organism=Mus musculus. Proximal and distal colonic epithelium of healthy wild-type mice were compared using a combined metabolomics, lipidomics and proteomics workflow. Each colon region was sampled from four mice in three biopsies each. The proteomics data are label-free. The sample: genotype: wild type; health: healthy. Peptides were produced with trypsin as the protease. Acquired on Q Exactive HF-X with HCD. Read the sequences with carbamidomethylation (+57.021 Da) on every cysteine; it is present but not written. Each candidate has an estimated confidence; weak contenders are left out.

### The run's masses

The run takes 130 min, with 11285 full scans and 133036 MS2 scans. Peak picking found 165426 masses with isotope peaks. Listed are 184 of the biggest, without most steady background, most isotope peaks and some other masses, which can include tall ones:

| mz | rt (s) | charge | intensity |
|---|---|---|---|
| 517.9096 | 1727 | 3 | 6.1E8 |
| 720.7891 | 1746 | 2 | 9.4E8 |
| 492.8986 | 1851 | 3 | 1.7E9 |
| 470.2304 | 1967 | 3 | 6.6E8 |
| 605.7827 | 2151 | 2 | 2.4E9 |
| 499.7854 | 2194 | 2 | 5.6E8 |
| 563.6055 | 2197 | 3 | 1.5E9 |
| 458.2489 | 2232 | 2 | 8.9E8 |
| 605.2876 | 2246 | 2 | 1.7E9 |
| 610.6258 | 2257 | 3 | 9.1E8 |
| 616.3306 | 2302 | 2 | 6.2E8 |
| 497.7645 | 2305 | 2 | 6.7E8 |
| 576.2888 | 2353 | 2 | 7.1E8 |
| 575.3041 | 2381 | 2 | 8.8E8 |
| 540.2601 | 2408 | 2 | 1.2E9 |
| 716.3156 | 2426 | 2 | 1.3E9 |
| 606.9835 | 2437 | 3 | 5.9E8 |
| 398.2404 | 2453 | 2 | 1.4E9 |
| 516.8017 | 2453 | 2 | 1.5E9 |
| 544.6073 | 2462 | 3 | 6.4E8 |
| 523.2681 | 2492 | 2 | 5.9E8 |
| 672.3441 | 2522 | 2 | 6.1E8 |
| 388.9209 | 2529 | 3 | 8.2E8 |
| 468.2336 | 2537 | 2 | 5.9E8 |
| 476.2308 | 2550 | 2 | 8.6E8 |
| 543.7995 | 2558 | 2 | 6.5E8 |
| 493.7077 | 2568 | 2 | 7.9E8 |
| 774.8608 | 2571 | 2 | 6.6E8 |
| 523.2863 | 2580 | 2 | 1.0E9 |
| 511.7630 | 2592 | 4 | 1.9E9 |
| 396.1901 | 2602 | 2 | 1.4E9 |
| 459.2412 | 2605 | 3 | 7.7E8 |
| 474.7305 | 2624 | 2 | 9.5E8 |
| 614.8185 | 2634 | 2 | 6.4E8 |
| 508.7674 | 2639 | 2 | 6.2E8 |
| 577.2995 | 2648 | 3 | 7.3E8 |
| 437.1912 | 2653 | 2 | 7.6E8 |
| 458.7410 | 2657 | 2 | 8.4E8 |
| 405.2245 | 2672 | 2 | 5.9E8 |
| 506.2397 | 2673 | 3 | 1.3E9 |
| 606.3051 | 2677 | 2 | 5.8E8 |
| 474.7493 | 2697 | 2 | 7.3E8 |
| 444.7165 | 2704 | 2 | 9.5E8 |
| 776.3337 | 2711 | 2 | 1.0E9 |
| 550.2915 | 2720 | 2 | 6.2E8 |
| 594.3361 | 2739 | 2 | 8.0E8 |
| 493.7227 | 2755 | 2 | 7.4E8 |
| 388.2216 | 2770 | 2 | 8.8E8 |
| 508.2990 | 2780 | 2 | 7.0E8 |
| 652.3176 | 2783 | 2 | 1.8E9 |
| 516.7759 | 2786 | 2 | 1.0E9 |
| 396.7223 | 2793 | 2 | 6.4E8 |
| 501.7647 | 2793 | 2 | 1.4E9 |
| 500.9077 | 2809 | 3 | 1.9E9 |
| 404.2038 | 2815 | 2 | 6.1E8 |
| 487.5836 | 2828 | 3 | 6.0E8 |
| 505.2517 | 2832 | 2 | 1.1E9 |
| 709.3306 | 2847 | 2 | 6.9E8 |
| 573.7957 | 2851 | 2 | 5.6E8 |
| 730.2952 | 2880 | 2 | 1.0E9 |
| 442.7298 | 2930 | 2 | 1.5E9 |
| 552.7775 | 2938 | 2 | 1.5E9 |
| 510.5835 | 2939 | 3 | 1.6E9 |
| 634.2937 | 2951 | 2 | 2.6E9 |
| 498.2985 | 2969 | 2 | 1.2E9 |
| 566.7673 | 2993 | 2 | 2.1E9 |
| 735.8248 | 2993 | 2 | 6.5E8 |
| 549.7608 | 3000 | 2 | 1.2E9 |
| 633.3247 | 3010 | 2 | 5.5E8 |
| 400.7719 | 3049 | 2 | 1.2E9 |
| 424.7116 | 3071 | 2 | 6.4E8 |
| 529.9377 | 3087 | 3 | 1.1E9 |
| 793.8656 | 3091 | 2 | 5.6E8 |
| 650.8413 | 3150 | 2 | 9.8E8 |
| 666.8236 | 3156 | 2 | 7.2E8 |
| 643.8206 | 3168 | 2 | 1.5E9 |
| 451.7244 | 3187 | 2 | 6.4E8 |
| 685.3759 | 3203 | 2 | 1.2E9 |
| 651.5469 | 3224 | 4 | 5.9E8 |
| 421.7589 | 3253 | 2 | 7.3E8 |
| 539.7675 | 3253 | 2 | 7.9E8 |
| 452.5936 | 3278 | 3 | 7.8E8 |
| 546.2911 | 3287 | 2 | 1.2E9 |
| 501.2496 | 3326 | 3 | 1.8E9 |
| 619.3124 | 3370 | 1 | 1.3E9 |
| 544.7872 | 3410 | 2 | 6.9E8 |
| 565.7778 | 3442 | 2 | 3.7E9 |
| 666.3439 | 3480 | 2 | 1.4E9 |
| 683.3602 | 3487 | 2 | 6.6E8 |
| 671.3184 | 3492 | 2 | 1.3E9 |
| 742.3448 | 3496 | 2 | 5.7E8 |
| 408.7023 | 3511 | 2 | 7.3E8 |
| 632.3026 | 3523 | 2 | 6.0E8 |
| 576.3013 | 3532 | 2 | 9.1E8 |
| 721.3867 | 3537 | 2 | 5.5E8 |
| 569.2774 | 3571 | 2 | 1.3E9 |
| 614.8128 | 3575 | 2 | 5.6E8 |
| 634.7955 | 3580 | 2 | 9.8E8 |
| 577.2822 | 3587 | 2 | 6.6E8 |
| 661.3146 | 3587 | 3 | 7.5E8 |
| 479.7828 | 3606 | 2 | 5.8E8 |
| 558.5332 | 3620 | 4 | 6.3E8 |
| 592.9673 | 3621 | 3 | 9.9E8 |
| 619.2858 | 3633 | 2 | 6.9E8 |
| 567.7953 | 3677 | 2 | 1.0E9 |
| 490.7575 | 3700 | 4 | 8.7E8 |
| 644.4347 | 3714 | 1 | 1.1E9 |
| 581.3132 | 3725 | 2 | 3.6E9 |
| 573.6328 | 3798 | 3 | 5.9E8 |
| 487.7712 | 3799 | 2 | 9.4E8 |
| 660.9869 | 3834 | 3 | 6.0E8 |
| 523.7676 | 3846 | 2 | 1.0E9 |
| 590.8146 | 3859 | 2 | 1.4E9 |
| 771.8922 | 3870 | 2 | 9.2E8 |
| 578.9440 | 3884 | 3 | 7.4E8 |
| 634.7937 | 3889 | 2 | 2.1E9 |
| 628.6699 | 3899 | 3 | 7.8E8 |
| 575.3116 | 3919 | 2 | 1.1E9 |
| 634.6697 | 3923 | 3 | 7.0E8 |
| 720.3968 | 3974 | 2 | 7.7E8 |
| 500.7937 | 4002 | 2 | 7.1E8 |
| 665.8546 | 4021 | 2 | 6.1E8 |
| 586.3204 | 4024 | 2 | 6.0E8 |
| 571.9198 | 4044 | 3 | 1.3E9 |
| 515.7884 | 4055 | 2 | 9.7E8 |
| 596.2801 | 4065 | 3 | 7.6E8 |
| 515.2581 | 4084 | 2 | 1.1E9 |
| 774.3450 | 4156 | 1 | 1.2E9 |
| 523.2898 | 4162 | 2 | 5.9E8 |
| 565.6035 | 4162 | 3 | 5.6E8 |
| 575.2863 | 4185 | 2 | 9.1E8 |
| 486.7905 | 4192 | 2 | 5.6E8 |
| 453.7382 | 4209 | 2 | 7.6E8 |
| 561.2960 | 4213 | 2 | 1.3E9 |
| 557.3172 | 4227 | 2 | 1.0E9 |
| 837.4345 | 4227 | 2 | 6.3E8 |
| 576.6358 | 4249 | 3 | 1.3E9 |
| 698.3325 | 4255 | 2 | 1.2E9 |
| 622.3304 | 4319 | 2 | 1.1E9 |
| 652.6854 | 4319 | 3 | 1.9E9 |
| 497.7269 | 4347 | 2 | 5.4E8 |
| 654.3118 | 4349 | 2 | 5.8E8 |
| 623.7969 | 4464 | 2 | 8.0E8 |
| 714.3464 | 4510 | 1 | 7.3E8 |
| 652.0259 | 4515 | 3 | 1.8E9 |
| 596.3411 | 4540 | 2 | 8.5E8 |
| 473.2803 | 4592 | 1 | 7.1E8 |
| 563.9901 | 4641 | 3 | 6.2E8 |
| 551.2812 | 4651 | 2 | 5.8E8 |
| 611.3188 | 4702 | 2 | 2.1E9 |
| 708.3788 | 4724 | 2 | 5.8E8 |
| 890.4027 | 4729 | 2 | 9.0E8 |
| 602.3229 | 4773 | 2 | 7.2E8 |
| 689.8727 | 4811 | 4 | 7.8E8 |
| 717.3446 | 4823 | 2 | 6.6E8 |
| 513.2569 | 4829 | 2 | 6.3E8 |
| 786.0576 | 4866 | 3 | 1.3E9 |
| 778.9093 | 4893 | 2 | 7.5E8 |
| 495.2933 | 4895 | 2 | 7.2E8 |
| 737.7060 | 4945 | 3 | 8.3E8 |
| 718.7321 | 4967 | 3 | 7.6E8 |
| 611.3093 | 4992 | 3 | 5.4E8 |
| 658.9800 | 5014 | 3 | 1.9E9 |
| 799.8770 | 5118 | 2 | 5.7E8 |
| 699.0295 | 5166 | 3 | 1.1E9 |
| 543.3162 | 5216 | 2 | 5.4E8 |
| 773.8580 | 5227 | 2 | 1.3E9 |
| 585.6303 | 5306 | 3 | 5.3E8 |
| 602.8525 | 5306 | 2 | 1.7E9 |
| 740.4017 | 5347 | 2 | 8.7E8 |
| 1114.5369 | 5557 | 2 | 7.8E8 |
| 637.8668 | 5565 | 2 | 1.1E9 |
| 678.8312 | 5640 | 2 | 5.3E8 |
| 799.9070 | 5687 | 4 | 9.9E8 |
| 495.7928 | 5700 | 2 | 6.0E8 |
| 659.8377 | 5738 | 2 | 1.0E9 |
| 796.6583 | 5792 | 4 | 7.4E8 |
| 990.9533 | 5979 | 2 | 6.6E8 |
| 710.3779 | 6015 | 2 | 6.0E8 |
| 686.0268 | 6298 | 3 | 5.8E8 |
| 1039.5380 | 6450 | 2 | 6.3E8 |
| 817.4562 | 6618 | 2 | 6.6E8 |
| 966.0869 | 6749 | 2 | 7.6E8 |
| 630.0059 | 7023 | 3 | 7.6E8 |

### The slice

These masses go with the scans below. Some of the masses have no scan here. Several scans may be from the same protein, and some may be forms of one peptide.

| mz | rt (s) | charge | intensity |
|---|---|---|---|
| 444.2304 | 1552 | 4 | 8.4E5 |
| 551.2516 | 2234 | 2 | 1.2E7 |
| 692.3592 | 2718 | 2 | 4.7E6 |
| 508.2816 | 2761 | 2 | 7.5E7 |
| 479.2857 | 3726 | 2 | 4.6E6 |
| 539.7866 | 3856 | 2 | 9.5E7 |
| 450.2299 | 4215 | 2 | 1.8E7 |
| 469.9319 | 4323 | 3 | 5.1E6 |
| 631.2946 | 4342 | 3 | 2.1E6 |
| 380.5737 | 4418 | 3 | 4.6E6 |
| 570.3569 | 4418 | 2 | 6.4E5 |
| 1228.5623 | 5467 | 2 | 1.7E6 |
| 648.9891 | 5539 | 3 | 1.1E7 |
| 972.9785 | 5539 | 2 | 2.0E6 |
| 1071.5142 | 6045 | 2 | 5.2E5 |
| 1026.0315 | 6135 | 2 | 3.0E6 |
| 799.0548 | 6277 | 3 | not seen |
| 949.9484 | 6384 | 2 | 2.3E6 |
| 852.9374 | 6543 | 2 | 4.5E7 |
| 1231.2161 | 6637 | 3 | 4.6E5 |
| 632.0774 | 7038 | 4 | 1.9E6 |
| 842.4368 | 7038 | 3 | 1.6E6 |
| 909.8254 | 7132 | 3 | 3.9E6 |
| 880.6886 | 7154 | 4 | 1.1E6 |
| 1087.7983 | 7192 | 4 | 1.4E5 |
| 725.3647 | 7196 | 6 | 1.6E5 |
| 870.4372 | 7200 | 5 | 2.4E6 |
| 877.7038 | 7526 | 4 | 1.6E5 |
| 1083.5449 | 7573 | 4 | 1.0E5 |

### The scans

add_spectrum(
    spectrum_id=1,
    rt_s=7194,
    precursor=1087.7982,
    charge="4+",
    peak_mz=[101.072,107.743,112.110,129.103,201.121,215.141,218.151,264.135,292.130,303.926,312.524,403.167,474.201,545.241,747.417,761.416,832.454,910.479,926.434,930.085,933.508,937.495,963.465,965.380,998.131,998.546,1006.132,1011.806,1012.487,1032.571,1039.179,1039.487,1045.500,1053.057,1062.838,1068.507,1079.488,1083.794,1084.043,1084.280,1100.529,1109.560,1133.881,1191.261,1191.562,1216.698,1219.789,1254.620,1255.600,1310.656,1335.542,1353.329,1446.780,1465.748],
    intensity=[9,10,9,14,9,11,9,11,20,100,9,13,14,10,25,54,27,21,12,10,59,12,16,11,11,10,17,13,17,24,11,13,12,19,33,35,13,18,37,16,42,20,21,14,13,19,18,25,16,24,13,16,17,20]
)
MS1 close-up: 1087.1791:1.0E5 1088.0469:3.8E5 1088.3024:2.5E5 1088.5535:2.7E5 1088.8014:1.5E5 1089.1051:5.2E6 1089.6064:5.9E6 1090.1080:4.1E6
Peptide: QYQAAYEQELKDDLKGDLSGHFEHVMVALVTAPALFDAK, probability 0.90
Protein: Annexin A3 (Anxa3, O35639)
Explained peaks:
  101.072 a1
  129.103 y1-H2O
  201.121 y2-NH3
  218.151 y2
  264.135 a2
  292.130 b2
  403.167 b3-NH3
  474.201 b4-NH3
  545.241 b5-NH3
  761.416 y7
  832.454 y8
  933.508 y9
  1011.806 b26³⁺
  1032.571 y10
  1068.507 b28³⁺
  1216.698 y12
  1254.620 y24-NH3²⁺
  1446.780 y14

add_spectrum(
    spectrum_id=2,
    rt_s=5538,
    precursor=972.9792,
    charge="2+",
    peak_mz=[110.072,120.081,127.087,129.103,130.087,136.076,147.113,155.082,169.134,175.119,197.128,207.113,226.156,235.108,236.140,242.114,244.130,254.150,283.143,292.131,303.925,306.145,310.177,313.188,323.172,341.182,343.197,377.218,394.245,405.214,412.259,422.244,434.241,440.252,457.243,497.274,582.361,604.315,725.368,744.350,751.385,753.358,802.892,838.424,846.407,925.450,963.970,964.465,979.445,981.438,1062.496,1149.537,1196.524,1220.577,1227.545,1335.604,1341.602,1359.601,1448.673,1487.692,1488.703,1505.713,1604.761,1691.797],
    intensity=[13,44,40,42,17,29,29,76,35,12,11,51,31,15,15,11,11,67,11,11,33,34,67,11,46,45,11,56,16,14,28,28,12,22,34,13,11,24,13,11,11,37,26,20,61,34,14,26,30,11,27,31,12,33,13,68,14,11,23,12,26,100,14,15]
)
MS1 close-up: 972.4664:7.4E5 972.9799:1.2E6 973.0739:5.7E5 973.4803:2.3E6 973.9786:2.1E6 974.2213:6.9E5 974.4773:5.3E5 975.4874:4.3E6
Peptide: GPVSVGIDASHSSFFFYK, probability 0.99
Protein: Cathepsin S (Ctss, O70370)
Explained peaks:
  110.072 imm H
  120.081 imm F
  127.087 a2
  129.103 y1-H2O
  130.087 y1-NH3
  136.076 imm Y
  147.113 y1
  155.082 b2
  169.134 int. PV-CO
  197.128 int. PV
  207.113 int. SF-CO
  226.156 a3
  235.108 int. SF
  236.140 b3-H2O
  244.130 int. SVG
  254.150 b3
  310.177 y2
  313.188 a4
  323.172 b4-H2O
  341.182 b4
  343.197 int. VSVG
  412.259 a5
  422.244 b5-H2O
  440.252 b5
  457.243 y3
  497.274 b6
  604.315 y4
  744.350 y13-H2O²⁺
  751.385 y5
  753.358 y13²⁺
  802.892 y14²⁺
  838.424 y6
  846.407 y15²⁺
  925.450 y7
  963.970 p-H2O²⁺
  964.465 p-NH3²⁺
  1062.496 y8
  1149.537 y9
  1220.577 y10
  1335.604 y11
  1448.673 y12
  1487.692 y13-H2O
  1488.703 b15
  1505.713 y13
  1604.761 y14
  1691.797 y15

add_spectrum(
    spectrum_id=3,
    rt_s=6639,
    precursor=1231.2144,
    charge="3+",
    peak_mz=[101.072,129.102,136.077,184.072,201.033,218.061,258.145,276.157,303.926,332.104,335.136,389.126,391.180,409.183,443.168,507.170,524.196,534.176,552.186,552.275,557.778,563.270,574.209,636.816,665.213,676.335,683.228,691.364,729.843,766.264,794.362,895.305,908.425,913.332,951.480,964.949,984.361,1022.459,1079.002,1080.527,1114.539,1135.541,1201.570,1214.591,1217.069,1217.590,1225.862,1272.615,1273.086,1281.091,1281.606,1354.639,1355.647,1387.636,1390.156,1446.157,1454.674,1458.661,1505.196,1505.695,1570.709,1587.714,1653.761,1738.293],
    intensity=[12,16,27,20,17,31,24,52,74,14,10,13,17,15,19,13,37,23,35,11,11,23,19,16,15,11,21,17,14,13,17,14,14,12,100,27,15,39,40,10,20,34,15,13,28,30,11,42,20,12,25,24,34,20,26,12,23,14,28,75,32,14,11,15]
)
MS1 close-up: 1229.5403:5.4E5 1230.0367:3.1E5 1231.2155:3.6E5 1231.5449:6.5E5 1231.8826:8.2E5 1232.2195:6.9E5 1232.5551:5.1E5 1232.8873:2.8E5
Peptide: GCGGGYMTEAFQYIIDNGGIEADASYPYKATDEK, probability 0.99
Protein: Cathepsin S (Ctss, O70370)
Explained peaks:
  101.072 imm Q
  129.102 y1-H2O
  136.077 imm Y
  218.061 b2
  258.145 y2-H2O
  276.157 y2
  332.104 b4
  335.136 int. GGGY
  389.126 b5
  391.180 y3
  534.176 b6-H2O
  552.186 b6
  557.778 y9²⁺
  563.270 y5
  636.816 y11²⁺
  665.213 b7-H2O
  683.228 b7
  691.364 y6
  729.843 y13²⁺
  766.264 b8-H2O
  794.362 y14²⁺
  895.305 b9-H2O
  913.332 b9
  951.480 y8
  964.949 y18²⁺
  984.361 b10
  1022.459 y19²⁺
  1079.002 y20²⁺
  1114.539 y9
  1135.541 y21²⁺
  1201.570 y10
  1217.069 y22²⁺
  1272.615 y11
  1281.091 y23²⁺
  1354.639 y24²⁺
  1387.636 y12
  1390.156 y25²⁺
  1446.157 y26-NH3²⁺
  1454.674 y26²⁺
  1458.661 y13
  1505.196 y27²⁺
  1505.695 y27²⁺ isotope
  1570.709 y28²⁺
  1587.714 y14

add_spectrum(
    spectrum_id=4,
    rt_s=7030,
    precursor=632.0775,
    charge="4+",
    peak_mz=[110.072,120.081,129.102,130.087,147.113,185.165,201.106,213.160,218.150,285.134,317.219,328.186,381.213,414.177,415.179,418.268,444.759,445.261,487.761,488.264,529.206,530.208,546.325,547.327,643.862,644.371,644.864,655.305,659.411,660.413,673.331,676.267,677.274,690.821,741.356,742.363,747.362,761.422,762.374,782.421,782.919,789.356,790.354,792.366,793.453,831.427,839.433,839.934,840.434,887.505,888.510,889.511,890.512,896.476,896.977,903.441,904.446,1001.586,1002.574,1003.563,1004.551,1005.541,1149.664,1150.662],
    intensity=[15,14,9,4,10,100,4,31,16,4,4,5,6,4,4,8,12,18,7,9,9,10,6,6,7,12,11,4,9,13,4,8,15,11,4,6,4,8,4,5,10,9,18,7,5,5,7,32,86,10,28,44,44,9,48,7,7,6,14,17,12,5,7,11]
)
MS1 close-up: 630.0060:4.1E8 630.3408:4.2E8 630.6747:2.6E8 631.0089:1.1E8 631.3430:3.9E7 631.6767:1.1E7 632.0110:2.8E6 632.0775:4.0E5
Peptide: GDLSGHFEHVMVALVTAPALFDAK, probability 0.90
Protein: Annexin A3 (Anxa3, O35639)
Explained peaks:
  110.072 imm H
  120.081 imm F
  129.102 y1-H2O
  130.087 y1-NH3
  147.113 y1
  218.150 y2
  381.213 y7²⁺
  655.305 b12²⁺
  690.821 b13²⁺
  747.362 b14²⁺
  761.422 y7

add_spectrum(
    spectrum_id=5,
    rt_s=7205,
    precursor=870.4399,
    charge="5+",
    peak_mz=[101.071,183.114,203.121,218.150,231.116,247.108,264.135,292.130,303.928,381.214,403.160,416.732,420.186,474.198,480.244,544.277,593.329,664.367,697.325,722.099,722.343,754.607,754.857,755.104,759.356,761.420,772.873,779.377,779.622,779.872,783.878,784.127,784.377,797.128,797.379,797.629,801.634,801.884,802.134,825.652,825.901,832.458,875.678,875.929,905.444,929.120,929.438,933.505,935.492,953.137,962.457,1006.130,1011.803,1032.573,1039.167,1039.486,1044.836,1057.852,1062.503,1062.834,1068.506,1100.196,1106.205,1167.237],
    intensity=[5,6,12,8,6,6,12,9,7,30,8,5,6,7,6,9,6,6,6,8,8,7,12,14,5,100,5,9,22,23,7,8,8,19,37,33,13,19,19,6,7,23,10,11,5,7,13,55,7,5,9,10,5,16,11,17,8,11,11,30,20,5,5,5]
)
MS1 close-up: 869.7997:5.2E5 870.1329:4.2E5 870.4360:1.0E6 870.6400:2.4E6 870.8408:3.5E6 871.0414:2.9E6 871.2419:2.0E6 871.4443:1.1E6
Same neutral mass as scan 1, in a different charge state and at about the same time. Recurring here: that scan's b2, b26³⁺, b28³⁺, y2, y7, y8, y9 and y10.
Peptide: QYQAAYEQELKDDLKGDLSGHFEHVMVALVTAPALFDAK, probability 0.90
Protein: Annexin A3 (Anxa3, O35639)
Explained peaks:
  101.071 a1
  203.121 int. VM-CO
  218.150 y2
  231.116 int. VM
  264.135 a2
  292.130 b2
  381.214 y7²⁺
  403.160 b3-NH3
  416.732 y8²⁺
  420.186 b3
  474.198 b4-NH3
  480.244 y4
  544.277 int. PALFD
  593.329 y5
  664.367 y6
  761.420 y7
  797.379 b21³⁺
  832.458 y8
  933.505 y9
  1011.803 b26³⁺
  1032.573 y10
  1044.836 b27³⁺
  1068.506 b28³⁺
  1106.205 b29³⁺

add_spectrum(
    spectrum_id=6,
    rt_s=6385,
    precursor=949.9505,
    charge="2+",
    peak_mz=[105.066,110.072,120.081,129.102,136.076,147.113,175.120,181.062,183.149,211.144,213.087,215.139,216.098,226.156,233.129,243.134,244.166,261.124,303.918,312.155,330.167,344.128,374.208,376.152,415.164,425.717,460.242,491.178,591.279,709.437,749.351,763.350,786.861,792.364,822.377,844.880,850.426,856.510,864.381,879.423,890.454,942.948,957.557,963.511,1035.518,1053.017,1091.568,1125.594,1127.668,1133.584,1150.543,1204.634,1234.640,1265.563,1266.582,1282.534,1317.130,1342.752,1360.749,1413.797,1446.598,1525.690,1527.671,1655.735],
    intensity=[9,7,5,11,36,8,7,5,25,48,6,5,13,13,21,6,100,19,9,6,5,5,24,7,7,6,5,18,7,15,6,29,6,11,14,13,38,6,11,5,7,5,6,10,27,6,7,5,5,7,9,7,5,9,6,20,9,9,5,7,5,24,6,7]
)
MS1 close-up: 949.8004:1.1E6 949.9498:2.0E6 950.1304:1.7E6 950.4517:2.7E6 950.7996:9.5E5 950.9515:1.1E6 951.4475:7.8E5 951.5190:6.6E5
Peptide: LPYPYDDPFSLMTDPK, probability 0.99
Protein: Glutathione peroxidase 2 (Gpx2, Q9JHC0)
Explained peaks:
  120.081 imm F
  129.102 y1-H2O
  136.076 imm Y
  147.113 y1
  183.149 a2
  211.144 b2
  213.087 int. DP
  226.156 y2-H2O
  233.129 int. PY-CO
  244.166 y2
  261.124 int. PY
  374.208 b3
  376.152 int. PYD
  460.242 y4
  491.178 int. PYDD
  591.279 y5
  749.351 b6
  763.350 y13²⁺
  844.880 y14²⁺
  864.381 b7
  1035.518 y9
  1150.543 y10
  1265.563 y11
  1525.690 y13
  1655.735 b14

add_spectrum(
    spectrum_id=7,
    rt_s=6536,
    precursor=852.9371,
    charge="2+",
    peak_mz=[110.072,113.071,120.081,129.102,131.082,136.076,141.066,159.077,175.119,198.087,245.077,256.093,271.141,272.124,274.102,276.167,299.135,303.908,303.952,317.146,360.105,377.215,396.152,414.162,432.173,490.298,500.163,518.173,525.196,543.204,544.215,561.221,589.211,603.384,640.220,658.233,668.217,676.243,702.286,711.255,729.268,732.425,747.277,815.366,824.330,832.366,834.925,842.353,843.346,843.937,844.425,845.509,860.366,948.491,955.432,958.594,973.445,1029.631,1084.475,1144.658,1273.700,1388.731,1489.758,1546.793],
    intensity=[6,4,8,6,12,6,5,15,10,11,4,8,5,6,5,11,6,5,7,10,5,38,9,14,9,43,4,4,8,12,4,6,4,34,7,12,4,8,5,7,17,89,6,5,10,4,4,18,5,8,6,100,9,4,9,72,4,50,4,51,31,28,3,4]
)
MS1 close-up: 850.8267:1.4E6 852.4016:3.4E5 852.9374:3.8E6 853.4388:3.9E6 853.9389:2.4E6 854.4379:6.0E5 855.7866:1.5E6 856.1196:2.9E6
Peptide: GTGTDEDALIEILTTR, probability 0.99
Protein: Annexin A3 (Anxa3, O35639)
Explained peaks:
  131.082 a2
  141.066 b2-H2O
  159.077 b2
  175.119 y1
  198.087 b3-H2O
  245.077 int. DE
  256.093 int. GTD-H2O
  274.102 int. GTD
  276.167 y2
  299.135 b4-H2O
  317.146 b4
  360.105 int. DED
  377.215 y3
  414.162 b5-H2O
  432.173 b5
  490.298 y4
  543.204 b6-H2O
  561.221 b6
  603.384 y5
  658.233 b7-H2O
  676.243 b7
  729.268 b8-H2O
  732.425 y6
  747.277 b8
  832.366 a9
  842.353 b9-H2O
  843.937 p-H2O²⁺
  844.425 p-NH3²⁺
  845.509 y7
  860.366 b9
  955.432 b10-H2O
  958.594 y8
  973.445 b10
  1029.631 y9
  1084.475 b11-H2O
  1144.658 y10
  1273.700 y11
  1388.731 y12
  1546.793 y14

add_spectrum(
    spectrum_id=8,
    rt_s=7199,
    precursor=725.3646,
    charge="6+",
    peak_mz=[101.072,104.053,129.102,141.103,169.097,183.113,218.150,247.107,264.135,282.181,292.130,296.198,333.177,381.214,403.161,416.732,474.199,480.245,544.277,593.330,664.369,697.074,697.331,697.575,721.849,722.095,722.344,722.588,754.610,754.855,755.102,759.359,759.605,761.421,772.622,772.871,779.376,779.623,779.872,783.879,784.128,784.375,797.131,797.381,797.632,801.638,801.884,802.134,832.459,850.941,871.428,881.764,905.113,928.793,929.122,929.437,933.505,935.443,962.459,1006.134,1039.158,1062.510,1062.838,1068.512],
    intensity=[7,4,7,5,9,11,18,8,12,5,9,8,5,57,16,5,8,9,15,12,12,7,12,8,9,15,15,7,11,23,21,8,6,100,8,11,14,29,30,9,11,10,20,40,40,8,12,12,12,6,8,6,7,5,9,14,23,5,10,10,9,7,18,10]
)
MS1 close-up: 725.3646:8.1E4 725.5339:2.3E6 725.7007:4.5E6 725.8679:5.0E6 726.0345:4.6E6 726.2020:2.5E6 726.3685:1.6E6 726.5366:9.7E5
Against scan 5, this peptide measures about 1.02 Da lighter. The peaks in common include that scan's y4, y5, y6, y7, y7²⁺, y8, y8²⁺ and y9.
Peptide: (pyro)-QYQAAYEQELKDDLKGDLSGHFEHVM(ox)VALVTAPALFDAK, probability 0.90
Protein: Annexin A3 (Anxa3, O35639)
Explained peaks:
  101.072 imm Q
  104.053 imm M
  129.102 y1-H2O
  218.150 y2
  247.107 a2
  282.181 int. PAL
  333.177 y3
  381.214 y7²⁺
  403.161 b3
  416.732 y8²⁺
  474.199 b4
  480.245 y4
  544.277 int. PALFD
  593.330 y5
  664.369 y6
  761.421 y7
  832.459 y8
  929.437 b24³⁺
  933.505 y9
  962.459 b25³⁺

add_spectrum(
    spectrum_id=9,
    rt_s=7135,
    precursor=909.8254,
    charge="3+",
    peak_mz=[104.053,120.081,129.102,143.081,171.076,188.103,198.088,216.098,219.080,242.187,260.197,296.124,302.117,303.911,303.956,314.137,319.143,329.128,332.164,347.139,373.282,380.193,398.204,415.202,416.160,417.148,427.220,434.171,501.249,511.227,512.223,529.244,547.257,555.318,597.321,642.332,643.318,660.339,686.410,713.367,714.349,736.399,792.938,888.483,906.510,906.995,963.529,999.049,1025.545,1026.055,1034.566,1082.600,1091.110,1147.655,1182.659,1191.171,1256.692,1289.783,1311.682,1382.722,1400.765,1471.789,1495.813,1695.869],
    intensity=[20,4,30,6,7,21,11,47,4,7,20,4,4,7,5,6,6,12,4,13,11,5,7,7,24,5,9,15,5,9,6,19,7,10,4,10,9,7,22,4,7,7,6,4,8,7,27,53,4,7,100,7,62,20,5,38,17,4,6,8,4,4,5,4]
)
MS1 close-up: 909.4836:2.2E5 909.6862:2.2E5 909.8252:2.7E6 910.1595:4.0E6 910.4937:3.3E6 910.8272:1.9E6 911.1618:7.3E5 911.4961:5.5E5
Peptide: NTMSLLAANNLLAGLRGEAMPSELKL, probability 0.99
Protein: Glyoxylate reductase/hydroxypyruvate reductase (Grhpr, Q91Z53)
Explained peaks:
  104.053 imm M
  143.081 int. AA
  188.103 a2
  198.088 b2-H2O
  216.098 b2
  219.080 int. MS
  242.187 y2-H2O
  260.197 y2
  296.124 int. PSE-H2O
  314.137 int. PSE
  319.143 a3
  329.128 b3-H2O
  332.164 int. MSL
  347.139 b3
  373.282 y3
  416.160 b4-H2O
  417.148 b4-NH3
  427.220 int. PSEL
  434.171 b4
  529.244 b5-H2O
  547.257 b5
  555.318 int. PSELK
  642.332 b6-H2O
  643.318 b6-NH3
  660.339 b6
  686.410 y6
  713.367 b7-H2O
  714.349 b7-NH3
  736.399 y14²⁺
  792.938 y15²⁺
  888.483 y8
  906.510 y17²⁺
  963.529 y18²⁺
  999.049 y19²⁺
  1026.055 y20-NH3²⁺
  1034.566 y20²⁺
  1082.600 y21-NH3²⁺
  1091.110 y21²⁺
  1147.655 y22²⁺
  1182.659 y23-NH3²⁺
  1191.171 y23²⁺
  1256.692 y24²⁺
  1400.765 y13
  1471.789 y14

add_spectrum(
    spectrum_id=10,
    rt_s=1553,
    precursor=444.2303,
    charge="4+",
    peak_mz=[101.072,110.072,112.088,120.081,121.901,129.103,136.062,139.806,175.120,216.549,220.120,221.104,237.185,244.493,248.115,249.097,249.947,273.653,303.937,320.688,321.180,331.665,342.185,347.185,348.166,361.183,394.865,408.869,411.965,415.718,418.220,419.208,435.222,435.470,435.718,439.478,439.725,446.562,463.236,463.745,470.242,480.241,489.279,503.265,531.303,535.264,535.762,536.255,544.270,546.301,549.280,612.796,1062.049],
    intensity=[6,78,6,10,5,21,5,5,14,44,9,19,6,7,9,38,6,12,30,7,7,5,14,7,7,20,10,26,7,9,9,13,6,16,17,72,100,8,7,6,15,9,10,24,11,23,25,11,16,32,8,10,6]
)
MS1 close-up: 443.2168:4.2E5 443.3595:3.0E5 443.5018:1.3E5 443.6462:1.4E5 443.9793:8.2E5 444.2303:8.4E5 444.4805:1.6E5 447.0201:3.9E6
Peptide: QHVALHQEFHGKGER selected as M+1, probability 0.99
Protein: Protein FMC1 homolog (Fmc1, Q9CR13)
Explained peaks:
  101.072 a1
  110.072 imm H
  112.088 imm R-NH3
  120.081 imm F
  175.120 y1
  248.115 b2-H2O
  249.097 b2-NH3
  273.653 y5²⁺
  342.185 y6²⁺
  347.185 b3-H2O
  348.166 b3-NH3
  361.183 y3
  408.869 y10³⁺
  411.965 y14⁴⁺
  415.718 y7²⁺
  418.220 b4-H2O
  419.208 b4-NH3
  439.478 p-H2O⁴⁺
  439.725 p-NH3⁴⁺
  446.562 y11³⁺
  463.236 b8-H2O²⁺
  470.242 y12³⁺
  480.241 y8²⁺
  489.279 y4
  503.265 y13³⁺
  531.303 b5-H2O
  535.264 y9-H2O²⁺
  535.762 y9-H2O²⁺ isotope
  544.270 y9²⁺
  546.301 y5
  612.796 y10²⁺

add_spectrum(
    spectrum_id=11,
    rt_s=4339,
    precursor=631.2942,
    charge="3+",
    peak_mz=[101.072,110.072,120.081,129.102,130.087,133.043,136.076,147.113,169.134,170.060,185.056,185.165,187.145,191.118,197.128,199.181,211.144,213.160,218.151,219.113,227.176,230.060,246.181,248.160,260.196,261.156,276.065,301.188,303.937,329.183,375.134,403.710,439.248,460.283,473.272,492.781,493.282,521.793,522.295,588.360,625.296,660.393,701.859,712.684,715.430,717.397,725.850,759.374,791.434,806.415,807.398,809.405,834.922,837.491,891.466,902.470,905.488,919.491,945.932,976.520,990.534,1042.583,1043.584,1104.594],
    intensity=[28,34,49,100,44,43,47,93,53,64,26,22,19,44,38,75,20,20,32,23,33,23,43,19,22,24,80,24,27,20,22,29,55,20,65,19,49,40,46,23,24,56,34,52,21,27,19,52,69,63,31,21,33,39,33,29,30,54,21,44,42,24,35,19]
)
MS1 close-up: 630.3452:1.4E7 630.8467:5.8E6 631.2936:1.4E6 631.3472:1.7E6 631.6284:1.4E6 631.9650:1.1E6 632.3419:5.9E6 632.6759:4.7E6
Peptide: CDVN(deam)GQNEHPVFAYLK, probability 0.85
Protein: Glutathione peroxidase 2 (Gpx2, Q9JHC0)
Explained peaks:
  101.072 imm Q
  110.072 imm H
  120.081 imm F
  129.102 y1-H2O
  130.087 y1-NH3
  133.043 a1
  136.076 imm Y
  147.113 y1
  260.196 y2
  276.065 b2
  375.134 b3
  625.296 p-H2O³⁺
  701.859 y12²⁺
  759.374 y13²⁺
  837.491 y7

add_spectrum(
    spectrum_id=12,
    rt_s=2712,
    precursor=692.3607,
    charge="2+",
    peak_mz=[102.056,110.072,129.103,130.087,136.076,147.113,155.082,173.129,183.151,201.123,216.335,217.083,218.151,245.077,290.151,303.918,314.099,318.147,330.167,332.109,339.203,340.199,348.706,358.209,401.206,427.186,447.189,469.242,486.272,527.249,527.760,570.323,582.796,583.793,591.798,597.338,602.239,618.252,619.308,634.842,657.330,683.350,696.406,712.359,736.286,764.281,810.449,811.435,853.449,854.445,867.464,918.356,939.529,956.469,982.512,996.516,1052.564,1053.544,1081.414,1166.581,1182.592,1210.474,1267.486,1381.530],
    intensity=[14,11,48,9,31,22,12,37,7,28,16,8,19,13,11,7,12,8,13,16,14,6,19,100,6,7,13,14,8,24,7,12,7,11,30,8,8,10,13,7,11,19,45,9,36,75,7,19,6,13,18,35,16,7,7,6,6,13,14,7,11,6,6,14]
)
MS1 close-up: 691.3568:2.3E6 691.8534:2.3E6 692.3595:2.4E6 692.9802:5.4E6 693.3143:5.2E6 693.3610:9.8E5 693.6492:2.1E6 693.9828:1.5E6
Peptide: DESLKVDEHLAK, probability 0.99
Protein: Annexin A3 (Anxa3, O35639)
Explained peaks:
  102.056 imm E
  110.072 imm H
  129.103 y1-H2O
  130.087 y1-NH3
  147.113 y1
  201.123 y2-NH3
  217.083 a2
  218.151 y2
  245.077 b2
  314.099 b3-H2O
  330.167 int. ESL
  332.109 b3
  427.186 b4-H2O
  527.249 b9²⁺
  570.323 y10²⁺
  583.793 b10²⁺
  597.338 y5
  619.308 b11²⁺
  634.842 y11²⁺
  683.350 p-H2O²⁺
  712.359 y6
  811.435 y7
  939.529 y8
  1166.581 b10
Probably mixed in: RCESCAPGYEGNPIQPGGK [z=3] - y4 358.209, y5 486.272, y7 696.406, b6 764.281, y8 810.449, b8 918.356, y10 996.516, b11 1267.486, b12 1381.530

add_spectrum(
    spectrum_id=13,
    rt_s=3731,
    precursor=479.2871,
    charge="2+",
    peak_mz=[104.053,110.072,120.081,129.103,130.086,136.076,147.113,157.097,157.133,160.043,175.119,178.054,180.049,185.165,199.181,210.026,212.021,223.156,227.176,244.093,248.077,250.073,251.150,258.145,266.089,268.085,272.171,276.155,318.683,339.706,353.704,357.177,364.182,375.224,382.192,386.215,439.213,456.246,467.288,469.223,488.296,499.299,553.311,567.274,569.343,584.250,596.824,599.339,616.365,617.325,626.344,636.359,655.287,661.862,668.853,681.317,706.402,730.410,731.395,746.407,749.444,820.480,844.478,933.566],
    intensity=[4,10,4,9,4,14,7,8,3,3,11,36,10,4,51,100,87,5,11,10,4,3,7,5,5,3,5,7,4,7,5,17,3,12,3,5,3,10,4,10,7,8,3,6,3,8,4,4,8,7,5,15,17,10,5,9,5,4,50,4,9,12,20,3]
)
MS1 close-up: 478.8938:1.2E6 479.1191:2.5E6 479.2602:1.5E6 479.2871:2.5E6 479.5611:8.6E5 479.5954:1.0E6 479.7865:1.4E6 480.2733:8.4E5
Peptide: LLDQIVEK, probability 0.95
Protein: Far upstream element-binding protein 1 (Fubp1, Q91WJ8)
Explained peaks:
  129.103 y1-H2O
  130.086 y1-NH3
  147.113 y1
  199.181 a2
  227.176 b2
  258.145 y2-H2O
  276.155 y2
  357.177 int. LDQ
  375.224 y3
  456.246 int. DQIV
  599.339 y5-NH3
  616.365 y5
  731.395 y6
  844.478 y7
Probably mixed in: HIMGQNVADYMR [z=3] - y1 175.119, b2 251.150, b3 382.192, b4 439.213, y3 469.223, b5 567.274, y4 584.250, y5 655.287, b6 681.317

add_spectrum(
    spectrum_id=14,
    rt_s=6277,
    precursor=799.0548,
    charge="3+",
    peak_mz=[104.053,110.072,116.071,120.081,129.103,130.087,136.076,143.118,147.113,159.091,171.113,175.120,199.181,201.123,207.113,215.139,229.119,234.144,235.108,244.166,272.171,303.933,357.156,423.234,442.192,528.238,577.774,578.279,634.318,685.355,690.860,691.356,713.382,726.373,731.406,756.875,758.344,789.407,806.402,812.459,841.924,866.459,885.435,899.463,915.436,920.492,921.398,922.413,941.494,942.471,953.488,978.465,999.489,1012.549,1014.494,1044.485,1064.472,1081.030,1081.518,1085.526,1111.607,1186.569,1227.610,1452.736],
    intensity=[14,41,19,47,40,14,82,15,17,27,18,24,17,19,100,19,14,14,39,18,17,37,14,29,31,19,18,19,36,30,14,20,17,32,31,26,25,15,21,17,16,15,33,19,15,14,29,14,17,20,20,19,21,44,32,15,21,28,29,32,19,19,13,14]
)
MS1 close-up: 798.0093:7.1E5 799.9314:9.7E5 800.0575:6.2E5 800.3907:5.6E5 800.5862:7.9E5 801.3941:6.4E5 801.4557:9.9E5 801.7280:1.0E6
Peptide: SFYDLSAVGLDGEKIDFN(deam)TFR, probability 0.85
Protein: a variant or close relative of Glutathione peroxidase 2 (Gpx2, Q9JHC0)
Explained peaks:
  120.081 imm F
  136.076 imm Y
  175.120 y1
  207.113 a2
  235.108 b2
  423.234 y3
  756.875 y13²⁺
  789.407 b15-H2O²⁺
  806.402 y14²⁺
  841.924 y15²⁺
  885.435 y16²⁺
  922.413 b9-H2O
  978.465 b18-NH3²⁺
  999.489 y18²⁺
  1081.030 y19²⁺
  1227.610 y10

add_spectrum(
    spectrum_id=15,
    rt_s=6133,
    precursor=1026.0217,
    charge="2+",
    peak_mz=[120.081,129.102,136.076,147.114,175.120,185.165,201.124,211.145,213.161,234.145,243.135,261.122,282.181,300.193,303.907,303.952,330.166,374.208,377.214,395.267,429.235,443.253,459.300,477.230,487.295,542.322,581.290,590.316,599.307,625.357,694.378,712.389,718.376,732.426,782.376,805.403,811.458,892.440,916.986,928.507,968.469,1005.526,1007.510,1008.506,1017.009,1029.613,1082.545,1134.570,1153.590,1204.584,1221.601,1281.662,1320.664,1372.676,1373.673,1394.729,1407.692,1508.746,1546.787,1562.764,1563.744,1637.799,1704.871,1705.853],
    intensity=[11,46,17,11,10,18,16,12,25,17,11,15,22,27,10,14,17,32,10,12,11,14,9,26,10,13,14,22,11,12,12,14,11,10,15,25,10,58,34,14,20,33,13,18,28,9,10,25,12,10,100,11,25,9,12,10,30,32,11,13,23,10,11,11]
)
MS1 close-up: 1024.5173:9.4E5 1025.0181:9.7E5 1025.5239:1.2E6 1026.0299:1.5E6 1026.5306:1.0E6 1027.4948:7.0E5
Against scan 7, the neutral mass is about 346.17 Da heavier. Shared peaks include that scan's y1, y3, y6 and y14.
Peptide: SMKGTGTDEDALIEILTTR, probability 0.90
Protein: Annexin A3 (Anxa3, O35639)
Explained peaks:
  175.120 y1
  377.214 y3
  732.426 y6
  916.986 y17²⁺
  1017.009 p-H2O²⁺
  1546.787 y14
  1704.871 y16

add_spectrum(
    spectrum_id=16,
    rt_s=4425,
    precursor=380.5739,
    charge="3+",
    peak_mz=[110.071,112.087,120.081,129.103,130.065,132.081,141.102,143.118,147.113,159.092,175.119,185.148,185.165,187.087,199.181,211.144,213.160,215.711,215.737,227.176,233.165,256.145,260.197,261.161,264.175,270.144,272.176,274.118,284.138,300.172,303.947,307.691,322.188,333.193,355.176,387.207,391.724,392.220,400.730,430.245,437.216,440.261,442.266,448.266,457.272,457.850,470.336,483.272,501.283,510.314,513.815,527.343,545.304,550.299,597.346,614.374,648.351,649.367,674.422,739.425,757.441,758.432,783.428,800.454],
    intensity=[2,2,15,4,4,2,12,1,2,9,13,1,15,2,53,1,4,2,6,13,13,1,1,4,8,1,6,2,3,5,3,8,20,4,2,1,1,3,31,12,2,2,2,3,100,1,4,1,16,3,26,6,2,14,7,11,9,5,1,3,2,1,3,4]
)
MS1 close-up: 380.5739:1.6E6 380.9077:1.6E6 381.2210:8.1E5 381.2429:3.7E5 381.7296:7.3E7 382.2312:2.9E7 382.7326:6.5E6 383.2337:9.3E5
Peptide: LIIWSPVRR, probability 0.99
Protein: Glutathione peroxidase 2 (Gpx2, Q9JHC0)
Explained peaks:
  112.087 imm R-NH3
  159.092 imm W
  175.119 y1
  199.181 a2
  227.176 b2
  264.175 y4²⁺
  272.176 int. IW-CO
  274.118 int. WS
  300.172 int. IW
  307.691 y5²⁺
  387.207 int. IWS
  391.724 y6-H2O²⁺
  392.220 y6-NH3²⁺
  400.730 y6²⁺
  440.261 int. SPVR
  448.266 y7-H2O²⁺
  457.272 y7²⁺
  510.314 y4-NH3
  513.815 y8²⁺
  527.343 y4
  597.346 y5-NH3
  614.374 y5
  783.428 y6-NH3
  800.454 y6

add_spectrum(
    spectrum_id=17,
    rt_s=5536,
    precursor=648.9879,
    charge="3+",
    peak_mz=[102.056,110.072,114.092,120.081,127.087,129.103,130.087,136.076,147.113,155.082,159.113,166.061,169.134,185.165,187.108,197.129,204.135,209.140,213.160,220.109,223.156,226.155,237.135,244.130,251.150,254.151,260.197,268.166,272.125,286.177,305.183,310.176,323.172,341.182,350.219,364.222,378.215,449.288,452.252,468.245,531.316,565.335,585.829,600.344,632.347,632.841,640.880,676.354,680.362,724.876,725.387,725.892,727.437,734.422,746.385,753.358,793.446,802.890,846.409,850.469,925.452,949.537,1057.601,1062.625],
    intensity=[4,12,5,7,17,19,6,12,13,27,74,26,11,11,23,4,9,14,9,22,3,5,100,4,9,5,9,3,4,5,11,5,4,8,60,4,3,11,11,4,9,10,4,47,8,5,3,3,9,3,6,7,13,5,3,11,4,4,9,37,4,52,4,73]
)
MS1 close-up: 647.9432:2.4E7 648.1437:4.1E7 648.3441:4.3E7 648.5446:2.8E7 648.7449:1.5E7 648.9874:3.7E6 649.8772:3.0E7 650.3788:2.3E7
The same neutral mass as scan 2, at another charge and at about the same time. The peaks in common include scan 2's b3, b4, y1, y2, y7, y13²⁺, y14²⁺ and y15²⁺.
Peptide: GPVSVGIDASHSSFFFYK, probability 0.90
Protein: Cathepsin S (Ctss, O70370)
Explained peaks:
  110.072 imm H
  120.081 imm F
  127.087 a2
  129.103 y1-H2O
  130.087 y1-NH3
  136.076 imm Y
  147.113 y1
  155.082 b2
  226.155 a3
  254.151 b3
  310.176 y2
  323.172 b4-H2O
  341.182 b4
  725.387 b8
  753.358 y13²⁺
  802.890 y14²⁺
  846.409 y15²⁺
  925.452 y7

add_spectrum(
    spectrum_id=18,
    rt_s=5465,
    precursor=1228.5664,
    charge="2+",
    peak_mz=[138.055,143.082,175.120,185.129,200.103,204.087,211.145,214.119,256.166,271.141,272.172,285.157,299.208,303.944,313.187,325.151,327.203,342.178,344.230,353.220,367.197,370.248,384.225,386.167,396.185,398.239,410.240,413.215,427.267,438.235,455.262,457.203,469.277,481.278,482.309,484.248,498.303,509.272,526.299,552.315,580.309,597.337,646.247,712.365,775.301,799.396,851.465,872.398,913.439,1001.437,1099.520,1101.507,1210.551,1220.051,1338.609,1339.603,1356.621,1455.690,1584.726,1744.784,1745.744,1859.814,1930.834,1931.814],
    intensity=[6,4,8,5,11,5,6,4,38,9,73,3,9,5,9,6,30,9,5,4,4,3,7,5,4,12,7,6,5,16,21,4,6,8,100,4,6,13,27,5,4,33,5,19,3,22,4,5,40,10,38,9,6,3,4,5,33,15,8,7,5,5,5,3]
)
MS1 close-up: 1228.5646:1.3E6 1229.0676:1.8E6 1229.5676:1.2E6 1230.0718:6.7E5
Peptide: AALAQAADCEVEQWNSDDPIPR, probability 0.99
Protein: Glyoxylate reductase/hydroxypyruvate reductase (Grhpr, Q91Z53)
Explained peaks:
  143.082 b2
  175.120 y1
  185.129 int. AL
  200.103 int. AQ
  211.145 int. PI
  256.166 b3
  271.141 int. AQA
  272.172 y2
  299.208 a4
  313.187 int. LAQ
  327.203 b4
  342.178 int. AQAA
  384.225 int. ALAQ
  386.167 int. QAAD
  427.267 a5
  438.235 b5-NH3
  455.262 b5
  482.309 y4
  498.303 a6
  509.272 b6-NH3
  526.299 b6
  580.309 b7-NH3
  597.337 b7
  712.365 b8
  799.396 y7
  872.398 b9
  913.439 y8
  1001.437 b10
  1099.520 y9
  1210.551 y10-NH3
  1220.051 p-NH3²⁺
  1338.609 y11-H2O
  1339.603 b13-H2O
  1356.621 y11
  1455.690 y12
  1584.726 y13
  1930.834 y16

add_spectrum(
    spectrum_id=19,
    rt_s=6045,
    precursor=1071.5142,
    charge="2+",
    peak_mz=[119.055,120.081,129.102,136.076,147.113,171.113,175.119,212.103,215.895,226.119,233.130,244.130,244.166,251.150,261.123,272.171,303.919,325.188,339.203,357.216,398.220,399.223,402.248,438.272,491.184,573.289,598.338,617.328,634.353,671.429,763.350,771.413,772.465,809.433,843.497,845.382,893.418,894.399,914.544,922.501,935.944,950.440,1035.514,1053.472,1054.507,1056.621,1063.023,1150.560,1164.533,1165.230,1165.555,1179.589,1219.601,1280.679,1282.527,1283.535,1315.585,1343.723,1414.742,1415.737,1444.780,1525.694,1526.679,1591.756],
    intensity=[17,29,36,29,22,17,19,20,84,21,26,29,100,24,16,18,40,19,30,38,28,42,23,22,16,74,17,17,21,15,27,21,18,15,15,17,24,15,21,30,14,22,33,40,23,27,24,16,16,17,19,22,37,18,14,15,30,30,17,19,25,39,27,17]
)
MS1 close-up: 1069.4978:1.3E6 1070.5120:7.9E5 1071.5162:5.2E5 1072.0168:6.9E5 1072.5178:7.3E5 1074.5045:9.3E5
Relative to scan 6, the neutral mass is about 243.13 Da heavier. Shared peaks include scan 6's y1, y2, y9, y10, y13 and y13²⁺. Shifted by that mass: that scan's b3 to 617.328 (b5 here).
Peptide: DKLPYPYDDPFSLMTDPK, probability 0.90
Protein: Glutathione peroxidase 2 (Gpx2, Q9JHC0)
Explained peaks:
  120.081 imm F
  129.102 y1-H2O
  136.076 imm Y
  147.113 y1
  226.119 b2-H2O
  244.130 b2
  244.166 y2
  339.203 b3-H2O
  357.216 b3
  617.328 b5
  763.350 y13²⁺
  893.418 y15²⁺
  1035.514 y9
  1150.560 y10
  1525.694 y13

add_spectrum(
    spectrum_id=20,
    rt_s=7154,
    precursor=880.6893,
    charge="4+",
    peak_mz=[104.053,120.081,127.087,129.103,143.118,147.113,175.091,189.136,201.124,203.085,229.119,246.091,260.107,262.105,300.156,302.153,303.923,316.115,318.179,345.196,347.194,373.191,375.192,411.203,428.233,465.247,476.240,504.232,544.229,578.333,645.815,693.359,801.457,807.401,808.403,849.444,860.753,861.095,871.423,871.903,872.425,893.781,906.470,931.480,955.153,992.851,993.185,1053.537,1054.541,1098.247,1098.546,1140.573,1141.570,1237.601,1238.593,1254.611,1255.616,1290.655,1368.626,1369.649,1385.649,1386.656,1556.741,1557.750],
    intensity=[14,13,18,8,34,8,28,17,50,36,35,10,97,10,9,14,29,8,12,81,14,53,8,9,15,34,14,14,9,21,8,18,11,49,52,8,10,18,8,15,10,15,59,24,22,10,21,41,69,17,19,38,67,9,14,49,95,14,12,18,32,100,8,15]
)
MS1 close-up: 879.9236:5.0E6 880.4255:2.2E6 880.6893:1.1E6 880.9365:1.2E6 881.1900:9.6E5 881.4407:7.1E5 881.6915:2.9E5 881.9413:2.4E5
Peptide: DLADELALVDVMEDKLKGEMM(ox)DLQHGSLFLK, probability 0.45; alternatively DLADELALVDVMEDKLKGEM(ox)MDLQHGSLFLK, probability 0.35; alternatively DLADELALVDVM(ox)EDKLKGEMMDLQHGSLFLK, probability 0.05
Positional isomers that this scan does not fully resolve.
Protein: L-lactate dehydrogenase A chain (Ldha, P06151)
Explained peaks, taking the likeliest candidate:
  104.053 imm M
  120.081 imm F
  129.103 y1-H2O
  147.113 y1
  201.124 a2
  229.119 b2
  300.156 b3
  544.229 b5
  801.457 y7
  860.753 y22³⁺
  861.095 y22³⁺ isotope
  893.781 y23³⁺
  931.480 y24³⁺
  955.153 y25³⁺
  992.851 y26³⁺
  993.185 y26³⁺ isotope
  1053.537 y18²⁺

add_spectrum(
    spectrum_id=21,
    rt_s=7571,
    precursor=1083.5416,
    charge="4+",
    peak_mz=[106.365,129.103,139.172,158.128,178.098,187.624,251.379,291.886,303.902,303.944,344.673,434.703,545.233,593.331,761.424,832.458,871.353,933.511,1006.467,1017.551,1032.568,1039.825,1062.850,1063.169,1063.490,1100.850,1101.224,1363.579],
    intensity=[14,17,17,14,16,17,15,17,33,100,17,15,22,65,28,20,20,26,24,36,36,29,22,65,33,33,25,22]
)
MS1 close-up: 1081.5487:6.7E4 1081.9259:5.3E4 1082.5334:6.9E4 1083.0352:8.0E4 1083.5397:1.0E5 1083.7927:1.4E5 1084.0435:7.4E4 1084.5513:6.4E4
Against scan 8, the neutral mass is about 16.01 Da lighter. Shared peaks include scan 8's y5, y7, y8 and y9.
Peptide: (pyro)-QYQAAYEQELKDDLKGDLSGHFEHVMVALVTAPALFDAK, probability 0.60
Protein: Annexin A3 (Anxa3, O35639), if the peptide is right
Explained peaks:
  129.103 y1-H2O
  545.233 b5
  593.331 y5
  761.424 y7
  832.458 y8
  933.511 y9
  1032.568 y10
  1062.850 b28³⁺

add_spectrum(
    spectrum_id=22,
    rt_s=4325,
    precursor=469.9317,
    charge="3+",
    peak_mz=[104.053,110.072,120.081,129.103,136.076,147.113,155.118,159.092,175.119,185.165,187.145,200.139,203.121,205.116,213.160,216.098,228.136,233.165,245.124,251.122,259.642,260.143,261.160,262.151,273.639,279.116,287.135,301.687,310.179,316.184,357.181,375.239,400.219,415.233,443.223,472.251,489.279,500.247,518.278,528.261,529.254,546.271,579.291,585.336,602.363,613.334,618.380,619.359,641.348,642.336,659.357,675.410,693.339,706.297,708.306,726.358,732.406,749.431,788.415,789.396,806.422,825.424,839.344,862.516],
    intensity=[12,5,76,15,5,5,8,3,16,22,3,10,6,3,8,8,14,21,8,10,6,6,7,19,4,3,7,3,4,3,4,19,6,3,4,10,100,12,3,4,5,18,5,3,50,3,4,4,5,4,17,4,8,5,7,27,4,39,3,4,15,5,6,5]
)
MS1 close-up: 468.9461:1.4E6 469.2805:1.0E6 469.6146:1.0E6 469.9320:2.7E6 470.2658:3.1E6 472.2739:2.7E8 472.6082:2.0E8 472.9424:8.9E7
Peptide: MKNTAIFINISR, probability 0.95
Protein: Glyoxylate reductase/hydroxypyruvate reductase (Grhpr, Q91Z53)
Explained peaks:
  104.053 imm M
  120.081 imm F
  175.119 y1
  200.139 int. IN-CO
  216.098 int. NT
  228.136 int. IN
  233.165 int. IF-CO
  245.124 y2-NH3
  260.143 b2
  261.160 int. IF
  262.151 y2
  273.639 b5²⁺
  287.135 int. NTA
  301.687 y5²⁺
  375.239 y3
  400.219 int. NTAI
  415.233 int. KNTA
  472.251 y4-NH3
  489.279 y4
  518.278 a5
  528.261 b5-H2O
  546.271 b5
  585.336 y5-NH3
  602.363 y5
  641.348 b6-H2O
  659.357 b6
  732.406 y6-NH3
  749.431 y6
  788.415 b7-H2O
  789.396 b7-NH3
  806.422 b7
  862.516 y7

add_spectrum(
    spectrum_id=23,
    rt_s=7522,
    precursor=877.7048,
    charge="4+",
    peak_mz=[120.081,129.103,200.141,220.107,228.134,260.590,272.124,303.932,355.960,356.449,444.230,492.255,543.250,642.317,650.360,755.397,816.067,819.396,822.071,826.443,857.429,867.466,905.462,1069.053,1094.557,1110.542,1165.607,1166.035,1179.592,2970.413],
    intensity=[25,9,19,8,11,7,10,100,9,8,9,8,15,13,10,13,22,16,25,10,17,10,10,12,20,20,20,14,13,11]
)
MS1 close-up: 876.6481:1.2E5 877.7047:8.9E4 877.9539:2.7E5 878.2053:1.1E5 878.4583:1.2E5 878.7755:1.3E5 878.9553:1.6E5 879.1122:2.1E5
Peptide: NISQKDIEDSIKGELSGHFEDLLLAIVHCAR, probability 0.60
Protein: Annexin A3 (Anxa3, O35639), if the peptide is right
Explained peaks:
  120.081 imm F
  200.141 a2
  228.134 b2
  272.124 y4²⁺
  543.250 y4
  642.317 y5
  755.397 y6
  819.396 b22³⁺
  826.443 y7
  1069.053 y19²⁺

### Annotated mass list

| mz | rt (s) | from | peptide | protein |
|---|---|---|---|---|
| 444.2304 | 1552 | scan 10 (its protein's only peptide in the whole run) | QHVALHQEFHGKGER selected as M+1 | Fmc1 (rests on one peptide) |
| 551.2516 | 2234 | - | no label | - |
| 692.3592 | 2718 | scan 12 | DESLKVDEHLAK | Anxa3 |
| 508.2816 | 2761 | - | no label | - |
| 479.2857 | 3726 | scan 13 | LLDQIVEK | Fubp1 |
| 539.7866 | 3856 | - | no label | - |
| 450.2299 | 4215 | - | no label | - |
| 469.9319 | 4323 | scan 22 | MKNTAIFINISR | Grhpr |
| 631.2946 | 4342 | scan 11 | CDVN(deam)GQNEHPVFAYLK | Gpx2 |
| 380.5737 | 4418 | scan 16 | LIIWSPVRR | Gpx2 |
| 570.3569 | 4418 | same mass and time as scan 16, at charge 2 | LIIWSPVRR | Gpx2 |
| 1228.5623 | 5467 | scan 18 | AALAQAADCEVEQWNSDDPIPR | Grhpr |
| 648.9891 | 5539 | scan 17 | GPVSVGIDASHSSFFFYK | Ctss |
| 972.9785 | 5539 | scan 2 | GPVSVGIDASHSSFFFYK | Ctss |
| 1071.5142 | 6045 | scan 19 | DKLPYPYDDPFSLMTDPK | Gpx2 |
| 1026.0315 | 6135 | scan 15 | SMKGTGTDEDALIEILTTR | Anxa3 |
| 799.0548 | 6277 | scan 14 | SFYDLSAVGLDGEKIDFN(deam)TFR | a variant or close relative of Gpx2 |
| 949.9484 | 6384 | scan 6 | LPYPYDDPFSLMTDPK | Gpx2 |
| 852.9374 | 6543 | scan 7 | GTGTDEDALIEILTTR | Anxa3 |
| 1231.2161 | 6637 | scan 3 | GCGGGYMTEAFQYIIDNGGIEADASYPYKATDEK | Ctss |
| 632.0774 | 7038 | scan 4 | GDLSGHFEHVMVALVTAPALFDAK | Anxa3 |
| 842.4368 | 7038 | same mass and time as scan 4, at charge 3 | GDLSGHFEHVMVALVTAPALFDAK | Anxa3 |
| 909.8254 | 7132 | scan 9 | NTMSLLAANNLLAGLRGEAMPSELKL | Grhpr |
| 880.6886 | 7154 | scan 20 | DLADELALVDVMEDKLKGEMM(ox)DLQHGSLFLK (site uncertain) | Ldha |
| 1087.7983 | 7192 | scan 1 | QYQAAYEQELKDDLKGDLSGHFEHVMVALVTAPALFDAK | Anxa3 |
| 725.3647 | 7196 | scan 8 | (pyro)-QYQAAYEQELKDDLKGDLSGHFEHVM(ox)VALVTAPALFDAK | Anxa3 |
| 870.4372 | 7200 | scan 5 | QYQAAYEQELKDDLKGDLSGHFEHVMVALVTAPALFDAK | Anxa3 |
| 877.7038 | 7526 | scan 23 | NISQKDIEDSIKGELSGHFEDLLLAIVHCAR (uncertain) | Anxa3, if the peptide is right |
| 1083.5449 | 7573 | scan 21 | (pyro)-QYQAAYEQELKDDLKGDLSGHFEHVMVALVTAPALFDAK (uncertain) | Anxa3, if the peptide is right |

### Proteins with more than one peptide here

- Scans 1, 4, 5, 7, 8, 12 and 15: 5 peptides of Annexin A3 (Anxa3, O35639). These scans cover residues 59-97, 102-120 and 165-176 of its 323 residues. Scans 21 and 23 may belong here too.
- Scans 2, 3 and 17: 2 peptides of Cathepsin S (Ctss, O70370). These scans cover residues 188-221 and 255-272 of its 340 residues.
- Scans 6, 11, 14, 16 and 19: 5 peptides of Glutathione peroxidase 2 (Gpx2, Q9JHC0) or of its close relatives.
- Scans 9, 18 and 22: 3 peptides of Glyoxylate reductase/hydroxypyruvate reductase (Grhpr, Q91Z53). These scans cover residues 21-42, 234-245 and 303-328 of its 328 residues.